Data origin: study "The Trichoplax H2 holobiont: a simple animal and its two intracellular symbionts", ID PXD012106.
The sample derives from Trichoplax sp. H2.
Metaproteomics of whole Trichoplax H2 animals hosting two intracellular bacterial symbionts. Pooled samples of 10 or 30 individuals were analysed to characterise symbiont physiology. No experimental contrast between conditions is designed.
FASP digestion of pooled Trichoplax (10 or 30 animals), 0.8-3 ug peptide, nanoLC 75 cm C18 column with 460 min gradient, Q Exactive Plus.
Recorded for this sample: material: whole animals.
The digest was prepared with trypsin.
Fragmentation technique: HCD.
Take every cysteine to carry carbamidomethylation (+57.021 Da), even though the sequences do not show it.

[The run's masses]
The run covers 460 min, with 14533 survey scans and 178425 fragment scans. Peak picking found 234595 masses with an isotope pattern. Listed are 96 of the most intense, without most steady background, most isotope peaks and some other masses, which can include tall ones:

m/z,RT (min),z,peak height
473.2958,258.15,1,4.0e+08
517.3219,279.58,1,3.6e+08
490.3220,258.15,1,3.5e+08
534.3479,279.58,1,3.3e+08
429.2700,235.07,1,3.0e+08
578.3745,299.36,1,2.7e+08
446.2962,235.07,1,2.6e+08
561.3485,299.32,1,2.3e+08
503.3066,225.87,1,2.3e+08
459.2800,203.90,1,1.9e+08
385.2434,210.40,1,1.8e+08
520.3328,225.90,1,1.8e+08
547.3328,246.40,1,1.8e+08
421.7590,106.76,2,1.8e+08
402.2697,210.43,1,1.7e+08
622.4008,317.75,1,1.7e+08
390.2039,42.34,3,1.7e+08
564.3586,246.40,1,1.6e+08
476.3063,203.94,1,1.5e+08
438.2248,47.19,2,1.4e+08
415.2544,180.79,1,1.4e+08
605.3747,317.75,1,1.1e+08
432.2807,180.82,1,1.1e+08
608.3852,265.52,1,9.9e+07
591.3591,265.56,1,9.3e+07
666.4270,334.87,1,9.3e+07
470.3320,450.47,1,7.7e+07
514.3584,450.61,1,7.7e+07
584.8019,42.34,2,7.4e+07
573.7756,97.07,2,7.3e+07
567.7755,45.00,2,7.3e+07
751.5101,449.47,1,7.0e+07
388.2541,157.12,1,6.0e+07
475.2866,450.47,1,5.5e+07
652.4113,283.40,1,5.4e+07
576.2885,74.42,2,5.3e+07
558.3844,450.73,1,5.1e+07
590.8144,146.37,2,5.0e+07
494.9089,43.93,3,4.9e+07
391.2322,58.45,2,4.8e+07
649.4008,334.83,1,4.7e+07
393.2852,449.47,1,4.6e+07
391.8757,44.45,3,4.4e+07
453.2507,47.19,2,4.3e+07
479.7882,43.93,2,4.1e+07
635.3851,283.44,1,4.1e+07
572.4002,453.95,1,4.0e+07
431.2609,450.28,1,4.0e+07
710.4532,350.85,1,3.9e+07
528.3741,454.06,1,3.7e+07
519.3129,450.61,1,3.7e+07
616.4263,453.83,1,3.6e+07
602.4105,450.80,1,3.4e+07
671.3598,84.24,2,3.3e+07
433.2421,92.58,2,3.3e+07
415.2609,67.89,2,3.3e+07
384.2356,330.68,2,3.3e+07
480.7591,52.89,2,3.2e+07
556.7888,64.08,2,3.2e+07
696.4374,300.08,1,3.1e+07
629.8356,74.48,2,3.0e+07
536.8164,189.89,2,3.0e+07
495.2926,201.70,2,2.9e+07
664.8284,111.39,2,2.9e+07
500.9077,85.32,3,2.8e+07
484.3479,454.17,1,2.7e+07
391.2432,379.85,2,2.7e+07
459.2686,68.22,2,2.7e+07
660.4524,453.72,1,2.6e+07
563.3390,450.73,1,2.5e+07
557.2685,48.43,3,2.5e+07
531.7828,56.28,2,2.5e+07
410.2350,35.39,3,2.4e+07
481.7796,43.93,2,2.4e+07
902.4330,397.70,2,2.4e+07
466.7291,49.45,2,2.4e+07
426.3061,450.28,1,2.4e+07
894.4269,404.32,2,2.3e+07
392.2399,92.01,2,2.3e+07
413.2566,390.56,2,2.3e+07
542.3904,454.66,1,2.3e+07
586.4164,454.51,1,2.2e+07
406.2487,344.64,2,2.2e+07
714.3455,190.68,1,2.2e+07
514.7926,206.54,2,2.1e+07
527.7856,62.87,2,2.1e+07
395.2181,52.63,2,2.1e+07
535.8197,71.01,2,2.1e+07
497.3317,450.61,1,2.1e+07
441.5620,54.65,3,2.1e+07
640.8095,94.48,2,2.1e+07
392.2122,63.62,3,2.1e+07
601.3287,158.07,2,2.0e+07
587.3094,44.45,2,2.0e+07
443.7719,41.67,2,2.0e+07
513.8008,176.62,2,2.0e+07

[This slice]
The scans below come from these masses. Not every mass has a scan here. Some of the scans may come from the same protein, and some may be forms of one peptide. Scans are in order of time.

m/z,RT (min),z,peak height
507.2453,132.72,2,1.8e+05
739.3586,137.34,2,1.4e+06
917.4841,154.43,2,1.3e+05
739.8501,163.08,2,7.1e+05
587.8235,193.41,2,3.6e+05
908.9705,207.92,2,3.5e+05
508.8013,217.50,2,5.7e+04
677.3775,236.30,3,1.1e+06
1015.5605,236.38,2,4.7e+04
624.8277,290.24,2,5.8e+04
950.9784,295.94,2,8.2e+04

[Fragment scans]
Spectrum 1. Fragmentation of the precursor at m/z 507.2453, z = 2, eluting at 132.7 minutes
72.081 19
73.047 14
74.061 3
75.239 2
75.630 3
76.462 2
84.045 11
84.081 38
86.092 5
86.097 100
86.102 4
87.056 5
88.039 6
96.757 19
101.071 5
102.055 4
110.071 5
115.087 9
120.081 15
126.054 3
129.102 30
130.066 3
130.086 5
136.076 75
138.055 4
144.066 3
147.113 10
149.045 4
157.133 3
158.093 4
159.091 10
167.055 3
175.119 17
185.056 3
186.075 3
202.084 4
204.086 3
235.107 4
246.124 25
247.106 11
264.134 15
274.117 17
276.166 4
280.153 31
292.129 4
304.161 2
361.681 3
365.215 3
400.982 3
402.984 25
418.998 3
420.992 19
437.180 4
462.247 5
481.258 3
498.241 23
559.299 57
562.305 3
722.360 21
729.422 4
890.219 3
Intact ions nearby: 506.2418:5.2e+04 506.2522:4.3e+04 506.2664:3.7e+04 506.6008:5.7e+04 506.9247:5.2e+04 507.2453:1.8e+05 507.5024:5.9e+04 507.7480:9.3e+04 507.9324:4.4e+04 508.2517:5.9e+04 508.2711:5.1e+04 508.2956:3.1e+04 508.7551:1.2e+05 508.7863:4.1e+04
Possible identities:
#1 QYYPWTR (confidence 99%)
Protein: Sodium/potassium-transporting ATPase subunit beta (TRIADDRAFT_60772, B3S8X0, Trichoplax adhaerens)
Explained peaks: y1 +R = 175.119 | y2 +T = 276.166 | y3 +W = 462.247 | y4 +P = 559.299 | y4 2+ = 280.153 | y5 +Y = 722.360 | y5 2+ = 361.681 | b2 +QY = 292.129 | y1-NH3 = 158.093 | b2-H2O = 274.117 | b3-H2O = 437.180 | a1 = 101.071 | a2 = 264.134 | precursor-H2O 2+ = 498.241 | immonium T = 74.061 | immonium Q-NH3 = 84.045 | immonium Y = 136.076 | immonium W = 159.091

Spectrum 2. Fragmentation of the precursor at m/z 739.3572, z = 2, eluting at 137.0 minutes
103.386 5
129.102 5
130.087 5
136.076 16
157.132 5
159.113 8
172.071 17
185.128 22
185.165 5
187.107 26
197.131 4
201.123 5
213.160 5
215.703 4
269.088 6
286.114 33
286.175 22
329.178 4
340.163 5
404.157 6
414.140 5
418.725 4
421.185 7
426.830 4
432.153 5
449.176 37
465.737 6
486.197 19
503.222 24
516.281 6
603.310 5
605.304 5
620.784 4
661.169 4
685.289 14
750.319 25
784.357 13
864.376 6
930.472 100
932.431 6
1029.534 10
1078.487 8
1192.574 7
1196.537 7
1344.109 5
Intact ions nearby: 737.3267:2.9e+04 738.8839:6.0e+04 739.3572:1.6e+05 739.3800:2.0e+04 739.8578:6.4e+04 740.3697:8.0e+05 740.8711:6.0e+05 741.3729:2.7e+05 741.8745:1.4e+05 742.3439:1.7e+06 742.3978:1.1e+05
Possible identities:
#1 NGNYVPLDCQAVK (confidence 90%)
Protein: Sodium/potassium-transporting ATPase subunit beta (TRIADDRAFT_60772, B3S8X0, Trichoplax adhaerens)
Explained peaks: y5 = 605.304 | y8 +PLD = 930.472 | y8 2+ = 465.737 | y9 +V = 1029.534 | b2 +NG = 172.071 | b3 +N = 286.114 | b4 +Y = 449.176 | y1-H2O = 129.102 | y1-NH3 = 130.087 | b3-NH3 = 269.088 | b4-NH3 = 432.153 | int PLDC = 486.197 | int PLDCQA = 685.289 | immonium Y = 136.076

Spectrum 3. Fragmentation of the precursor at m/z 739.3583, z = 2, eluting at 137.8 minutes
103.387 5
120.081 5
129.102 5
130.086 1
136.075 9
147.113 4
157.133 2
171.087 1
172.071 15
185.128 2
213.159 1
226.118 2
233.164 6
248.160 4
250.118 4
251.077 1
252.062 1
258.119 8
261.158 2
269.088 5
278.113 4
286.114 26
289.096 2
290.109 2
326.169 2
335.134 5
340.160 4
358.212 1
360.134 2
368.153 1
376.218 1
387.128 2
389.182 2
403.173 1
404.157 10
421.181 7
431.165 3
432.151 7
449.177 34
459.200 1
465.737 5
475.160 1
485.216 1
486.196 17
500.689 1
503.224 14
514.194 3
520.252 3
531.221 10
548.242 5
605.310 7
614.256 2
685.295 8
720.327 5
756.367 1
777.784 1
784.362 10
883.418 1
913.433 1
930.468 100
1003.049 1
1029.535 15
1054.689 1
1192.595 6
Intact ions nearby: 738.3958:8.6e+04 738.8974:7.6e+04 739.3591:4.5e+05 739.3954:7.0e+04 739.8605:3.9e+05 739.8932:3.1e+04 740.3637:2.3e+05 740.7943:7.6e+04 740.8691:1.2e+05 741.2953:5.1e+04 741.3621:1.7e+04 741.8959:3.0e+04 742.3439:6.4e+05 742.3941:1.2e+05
Same precursor as scan 2. The peaks in common include scan 2's b2, b3, b4, y5, y8, y8 2+ and y9.
Possible identities:
#1 NGNYVPLDCQAVK (confidence 99%)
Protein: Sodium/potassium-transporting ATPase subunit beta (TRIADDRAFT_60772, B3S8X0, Trichoplax adhaerens)
Explained peaks: y1 +K = 147.113 | y5 = 605.310 | y6 +D = 720.327 | y8 +PL = 930.468 | y8 2+ = 465.737 | y9 +V = 1029.535 | y10 +Y = 1192.595 | b2 +NG = 172.071 | b3 +N = 286.114 | b4 +Y = 449.177 | b5 +V = 548.242 | y1-H2O = 129.102 | y1-NH3 = 130.086 | y8-NH3 = 913.433 | b3-NH3 = 269.088 | b4-H2O = 431.165 | b4-NH3 = 432.151 | b5-NH3 = 531.221 | a3 = 258.119 | a4 = 421.181 | a5 = 520.252 | int NY-CO = 250.118 | int NY = 278.113 | int CQ = 289.096 | int PLD = 326.169 | int GNY = 335.134 | int CQA = 360.134 | int CQAV = 459.200 | int DCQA = 475.160 | int PLDC = 486.196 | int PLDCQ = 614.256 | int PLDCQA = 685.295 | immonium Y = 136.075

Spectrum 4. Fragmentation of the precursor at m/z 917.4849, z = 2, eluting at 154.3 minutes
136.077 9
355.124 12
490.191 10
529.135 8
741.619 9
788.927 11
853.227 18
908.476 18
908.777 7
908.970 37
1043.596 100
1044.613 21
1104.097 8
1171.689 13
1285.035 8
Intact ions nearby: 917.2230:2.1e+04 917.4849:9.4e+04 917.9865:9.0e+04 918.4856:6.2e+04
Possible identities:
#1 QENYQKPLVAVQFNR (confidence 60%)
Protein: Sodium/potassium-transporting ATPase subunit beta (TRIADDRAFT_60772, B3S8X0, Trichoplax adhaerens), if the peptide is right
Explained peaks: y9 = 1043.596 | y10 +K = 1171.689 | y13 2+ +NYQ = 788.927 | b3-NH3 = 355.124 | precursor-H2O 2+ = 908.476 | precursor-NH3 2+ = 908.970 | immonium Y = 136.077

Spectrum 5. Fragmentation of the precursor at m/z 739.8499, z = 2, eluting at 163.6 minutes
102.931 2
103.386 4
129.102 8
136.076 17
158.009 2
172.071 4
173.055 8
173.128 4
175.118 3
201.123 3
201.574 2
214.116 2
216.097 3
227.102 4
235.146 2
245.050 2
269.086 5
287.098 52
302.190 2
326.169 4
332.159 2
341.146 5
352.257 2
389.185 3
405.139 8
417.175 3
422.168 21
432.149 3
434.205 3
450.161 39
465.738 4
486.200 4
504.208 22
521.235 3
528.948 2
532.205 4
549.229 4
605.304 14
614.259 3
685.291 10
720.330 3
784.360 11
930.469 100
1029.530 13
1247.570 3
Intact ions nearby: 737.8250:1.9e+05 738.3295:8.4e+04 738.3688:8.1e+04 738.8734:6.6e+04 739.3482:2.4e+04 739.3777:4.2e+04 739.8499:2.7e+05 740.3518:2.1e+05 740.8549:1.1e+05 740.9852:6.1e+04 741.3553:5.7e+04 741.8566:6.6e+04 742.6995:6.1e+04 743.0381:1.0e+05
Relative to scan 3, this peptide measures about 0.98 Da heavier. The peaks in common include scan 3's y5, y6, y8, y8 2+ and y9. Moved by the same mass: scan 3's b2 to 173.055, b3 to 287.098, b4 to 450.161, b5 to 549.229.
Possible identities:
#1 N[Deamidated]GNYVPLDCQAVK (confidence 80%)
#2 NGN[Deamidated]YVPLDCQAVK (confidence 20%)
Protein: Sodium/potassium-transporting ATPase subunit beta (TRIADDRAFT_60772, B3S8X0, Trichoplax adhaerens)
Explained peaks for the first candidate: y5 = 605.304 | y6 +D = 720.330 | y8 +PL = 930.469 | y8 2+ = 465.738 | y9 +V = 1029.530 | b2 +N[Deamidated]G = 173.055 | b3 +N = 287.098 | b4 +Y = 450.161 | b5 +V = 549.229 | y1-H2O = 129.102 | b3-H2O = 269.086 | b4-H2O = 432.149 | b5-NH3 = 532.205 | a4 = 422.168 | a5 = 521.235 | int GN = 172.071 | int PLD = 326.169 | int GNYV = 434.205 | int PLDC = 486.200 | int PLDCQ = 614.259 | int PLDCQA = 685.291 | immonium Y = 136.076

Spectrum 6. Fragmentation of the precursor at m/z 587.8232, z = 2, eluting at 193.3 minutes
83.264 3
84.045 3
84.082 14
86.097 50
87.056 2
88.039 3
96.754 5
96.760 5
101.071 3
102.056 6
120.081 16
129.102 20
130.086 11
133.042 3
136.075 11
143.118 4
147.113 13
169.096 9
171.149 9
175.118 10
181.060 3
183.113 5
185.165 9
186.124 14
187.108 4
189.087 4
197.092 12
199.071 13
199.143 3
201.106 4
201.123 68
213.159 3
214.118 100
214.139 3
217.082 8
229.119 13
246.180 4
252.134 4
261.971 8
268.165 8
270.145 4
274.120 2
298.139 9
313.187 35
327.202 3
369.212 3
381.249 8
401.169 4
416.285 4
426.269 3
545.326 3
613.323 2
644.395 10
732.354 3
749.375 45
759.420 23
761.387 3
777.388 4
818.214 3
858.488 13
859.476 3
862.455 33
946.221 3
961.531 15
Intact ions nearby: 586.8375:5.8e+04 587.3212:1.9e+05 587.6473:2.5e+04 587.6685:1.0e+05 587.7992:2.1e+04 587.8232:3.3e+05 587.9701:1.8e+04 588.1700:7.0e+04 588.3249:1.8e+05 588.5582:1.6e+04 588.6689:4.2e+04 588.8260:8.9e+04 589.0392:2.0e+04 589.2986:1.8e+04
Possible identities:
#1 ESVVDVEGIVK picked at isotope +1 (confidence 90%)
Protein: Aspartate--tRNA ligase, cytoplasmic (TRIADDRAFT_56497, B3RYB0, Trichoplax adhaerens)
Explained peaks: y1 +K = 147.113 | y2 +V = 246.180 | y4 +GI = 416.285 | y5 +E = 545.326 | y6 +V = 644.395 | y7 +D = 759.420 | y8 +V = 858.488 | b2 +ES = 217.082 | y1-H2O = 129.102 | y1-NH3 = 130.086 | b2-H2O = 199.071 | b3-H2O = 298.139 | a1 = 102.056 | a2 = 189.087 | immonium E-H2O = 84.045 | immonium K-NH3 = 84.082 | immonium L/I = 86.097 | immonium D = 88.039

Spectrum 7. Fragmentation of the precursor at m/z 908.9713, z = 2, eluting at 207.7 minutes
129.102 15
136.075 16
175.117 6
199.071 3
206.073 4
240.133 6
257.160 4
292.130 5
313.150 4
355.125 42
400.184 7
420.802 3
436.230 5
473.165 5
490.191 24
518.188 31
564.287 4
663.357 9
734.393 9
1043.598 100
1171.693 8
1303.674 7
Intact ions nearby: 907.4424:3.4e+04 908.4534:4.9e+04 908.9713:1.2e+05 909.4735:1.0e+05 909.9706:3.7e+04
Possible identities:
#1 [Gln->pyro-Glu]-QENYQKPLVAVQFNR (confidence 99%)
Protein: Sodium/potassium-transporting ATPase subunit beta (TRIADDRAFT_60772, B3S8X0, Trichoplax adhaerens)
Explained peaks: y1 +R = 175.117 | y3 +FN = 436.230 | y4 +Q = 564.287 | y5 +V = 663.357 | y6 +A = 734.393 | y9 +PLV = 1043.598 | y10 +K = 1171.693 | b3 +[Gln->pyro-Glu]-QEN = 355.125 | b4 +Y = 518.188 | a4 = 490.191 | int QK = 257.160 | int YQ = 292.130 | immonium Y = 136.075

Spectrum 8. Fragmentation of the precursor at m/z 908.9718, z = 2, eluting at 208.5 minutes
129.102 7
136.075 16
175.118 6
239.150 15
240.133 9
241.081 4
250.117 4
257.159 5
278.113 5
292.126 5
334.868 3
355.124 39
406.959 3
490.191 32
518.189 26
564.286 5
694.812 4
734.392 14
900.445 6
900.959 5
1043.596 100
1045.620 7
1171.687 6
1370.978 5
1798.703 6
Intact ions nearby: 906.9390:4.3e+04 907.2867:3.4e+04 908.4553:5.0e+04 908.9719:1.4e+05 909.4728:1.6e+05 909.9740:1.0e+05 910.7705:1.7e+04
Same precursor as scan 7. The peaks in common include scan 7's b3, b4, y1, y4, y6, y9 and y10.
Possible identities:
#1 [Gln->pyro-Glu]-QENYQKPLVAVQFNR (confidence 99%)
Protein: Sodium/potassium-transporting ATPase subunit beta (TRIADDRAFT_60772, B3S8X0, Trichoplax adhaerens)
Explained peaks: y1 +R = 175.118 | y4 +QFN = 564.286 | y6 +AV = 734.392 | y9 +PLV = 1043.596 | y10 +K = 1171.687 | b2 +[Gln->pyro-Glu]-QE = 241.081 | b3 +N = 355.124 | b4 +Y = 518.189 | a4 = 490.191 | int NY-CO = 250.117 | int QK = 257.159 | int NY = 278.113 | int YQ = 292.126 | immonium Y = 136.075

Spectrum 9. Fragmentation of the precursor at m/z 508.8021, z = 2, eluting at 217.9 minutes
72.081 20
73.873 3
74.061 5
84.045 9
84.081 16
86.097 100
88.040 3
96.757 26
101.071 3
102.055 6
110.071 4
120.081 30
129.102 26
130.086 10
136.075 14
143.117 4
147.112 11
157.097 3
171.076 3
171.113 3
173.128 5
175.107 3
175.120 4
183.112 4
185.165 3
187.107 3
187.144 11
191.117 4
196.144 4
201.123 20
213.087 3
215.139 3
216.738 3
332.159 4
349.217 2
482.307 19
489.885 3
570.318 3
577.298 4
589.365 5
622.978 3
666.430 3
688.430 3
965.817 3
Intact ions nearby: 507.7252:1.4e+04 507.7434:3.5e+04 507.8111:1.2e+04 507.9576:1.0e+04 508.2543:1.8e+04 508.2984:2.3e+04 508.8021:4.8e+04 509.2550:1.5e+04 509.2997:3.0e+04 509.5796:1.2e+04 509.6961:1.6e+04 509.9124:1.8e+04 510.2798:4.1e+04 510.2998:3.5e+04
Possible identities: not identified

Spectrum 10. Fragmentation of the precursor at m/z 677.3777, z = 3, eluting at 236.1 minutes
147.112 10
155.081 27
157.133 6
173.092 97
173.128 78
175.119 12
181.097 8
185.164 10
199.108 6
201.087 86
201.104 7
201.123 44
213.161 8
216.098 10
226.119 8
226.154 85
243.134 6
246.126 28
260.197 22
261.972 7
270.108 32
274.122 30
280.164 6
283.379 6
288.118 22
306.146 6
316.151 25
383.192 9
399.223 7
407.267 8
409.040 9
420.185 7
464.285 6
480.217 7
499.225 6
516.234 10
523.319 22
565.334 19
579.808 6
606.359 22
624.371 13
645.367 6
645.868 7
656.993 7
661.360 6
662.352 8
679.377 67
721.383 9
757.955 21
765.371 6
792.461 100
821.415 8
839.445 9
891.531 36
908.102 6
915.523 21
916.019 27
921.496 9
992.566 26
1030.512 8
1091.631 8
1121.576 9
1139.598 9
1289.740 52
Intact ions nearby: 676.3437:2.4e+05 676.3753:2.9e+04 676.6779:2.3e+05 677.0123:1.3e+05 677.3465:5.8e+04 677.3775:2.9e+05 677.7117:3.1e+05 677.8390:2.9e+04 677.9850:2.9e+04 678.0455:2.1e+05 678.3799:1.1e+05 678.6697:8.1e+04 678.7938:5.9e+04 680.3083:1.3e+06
Possible identities:
#1 AESLDPKPTVTVINTGFLK (confidence 99%)
Protein: Sodium/potassium-transporting ATPase subunit beta (TRIADDRAFT_60772, B3S8X0, Trichoplax adhaerens)
Explained peaks: y1 +K = 147.112 | y2 +L = 260.197 | y3 +F = 407.267 | y4 +G = 464.285 | y5 +T = 565.334 | y6 +N = 679.377 | y7 +I = 792.461 | y8 +V = 891.531 | y9 +T = 992.566 | y10 +V = 1091.631 | y12 +PT = 1289.740 | y12 2+ = 645.367 | y14 2+ +PK = 757.955 | y17 2+ +SLD = 915.523 | b2 +AE = 201.087 | b3 +S = 288.118 | b5 +LD = 516.234 | b11 = 1139.598 | y6-H2O = 661.360 | y6-NH3 = 662.352 | b3-H2O = 270.108 | b4-H2O = 383.192 | b8-NH3 = 821.415 | b11-H2O = 1121.576 | a2 = 173.092 | int SL-CO = 173.128 | int PT-H2O = 181.097 | int VI-CO = 185.164 | int PT = 199.108 | int SL = 201.123 | int VI = 213.161 | int NT = 216.098 | int PK = 226.154 | int TGF = 306.146 | int SLD = 316.151 | int PTVT = 399.223 | int NTGF = 420.185 | int PKPTVT = 624.371 | y12 2+ isotope = 645.868 | y17 2+ isotope = 916.019

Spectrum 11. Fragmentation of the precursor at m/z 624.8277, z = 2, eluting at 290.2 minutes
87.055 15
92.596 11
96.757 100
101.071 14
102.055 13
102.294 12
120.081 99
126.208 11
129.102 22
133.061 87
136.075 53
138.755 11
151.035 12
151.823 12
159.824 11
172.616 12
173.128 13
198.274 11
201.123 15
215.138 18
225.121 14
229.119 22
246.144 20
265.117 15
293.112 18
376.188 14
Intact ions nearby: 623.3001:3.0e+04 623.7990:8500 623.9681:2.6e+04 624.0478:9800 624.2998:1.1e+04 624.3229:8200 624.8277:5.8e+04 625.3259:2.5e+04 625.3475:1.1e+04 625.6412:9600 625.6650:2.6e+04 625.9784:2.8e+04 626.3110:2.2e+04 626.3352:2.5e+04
Possible identities:
#1 LSEAQVFVEIN (confidence 90%)
Protein: Sodium/potassium-transporting ATPase subunit beta (TRIADDRAFT_60772, B3S8X0, Trichoplax adhaerens)
Explained peaks: y1 +N = 133.061 | y2 +I = 246.144 | b2 +LS = 201.123 | y2-NH3 = 229.119 | a2 = 173.128 | int FVE = 376.188 | immonium N = 87.055 | immonium Q = 101.071 | immonium E = 102.055 | immonium F = 120.081

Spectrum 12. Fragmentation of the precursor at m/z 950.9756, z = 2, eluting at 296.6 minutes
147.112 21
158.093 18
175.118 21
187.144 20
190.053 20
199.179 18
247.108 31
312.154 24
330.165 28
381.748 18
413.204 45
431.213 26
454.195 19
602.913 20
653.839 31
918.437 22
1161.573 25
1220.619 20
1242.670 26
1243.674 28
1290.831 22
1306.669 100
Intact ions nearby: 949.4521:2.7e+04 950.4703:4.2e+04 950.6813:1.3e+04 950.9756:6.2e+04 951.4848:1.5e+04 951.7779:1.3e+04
Possible identities: none found

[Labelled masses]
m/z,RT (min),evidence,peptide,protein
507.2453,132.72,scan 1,QYYPWTR,Sodium/potassium-transporting ATPase subunit beta (B3S8X0)
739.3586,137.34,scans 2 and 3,NGNYVPLDCQAVK,Sodium/potassium-transporting ATPase subunit beta (B3S8X0)
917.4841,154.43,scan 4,QENYQKPLVAVQFNR (uncertain),"Sodium/potassium-transporting ATPase subunit beta (B3S8X0), if the peptide is right"
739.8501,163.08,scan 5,N[Deamidated]GNYVPLDCQAVK (site uncertain),Sodium/potassium-transporting ATPase subunit beta (B3S8X0)
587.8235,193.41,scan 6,ESVVDVEGIVK picked at isotope +1,"Aspartate--tRNA ligase, cytoplasmic (B3RYB0)"
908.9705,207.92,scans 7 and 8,[Gln->pyro-Glu]-QENYQKPLVAVQFNR,Sodium/potassium-transporting ATPase subunit beta (B3S8X0)
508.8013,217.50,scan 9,unassigned,-
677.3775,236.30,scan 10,AESLDPKPTVTVINTGFLK,Sodium/potassium-transporting ATPase subunit beta (B3S8X0)
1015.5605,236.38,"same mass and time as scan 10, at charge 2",AESLDPKPTVTVINTGFLK,Sodium/potassium-transporting ATPase subunit beta (B3S8X0)
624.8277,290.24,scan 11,LSEAQVFVEIN,Sodium/potassium-transporting ATPase subunit beta (B3S8X0)
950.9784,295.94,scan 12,unassigned,-

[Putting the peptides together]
- Scans 1, 2, 3, 5, 7, 8, 10 and 11: 5 peptides of Sodium/potassium-transporting ATPase subunit beta (TRIADDRAFT_60772, B3S8X0, Trichoplax adhaerens). These scans cover residues 174-227 and 252-262 of its 262 residues. Scan 4 may belong here too.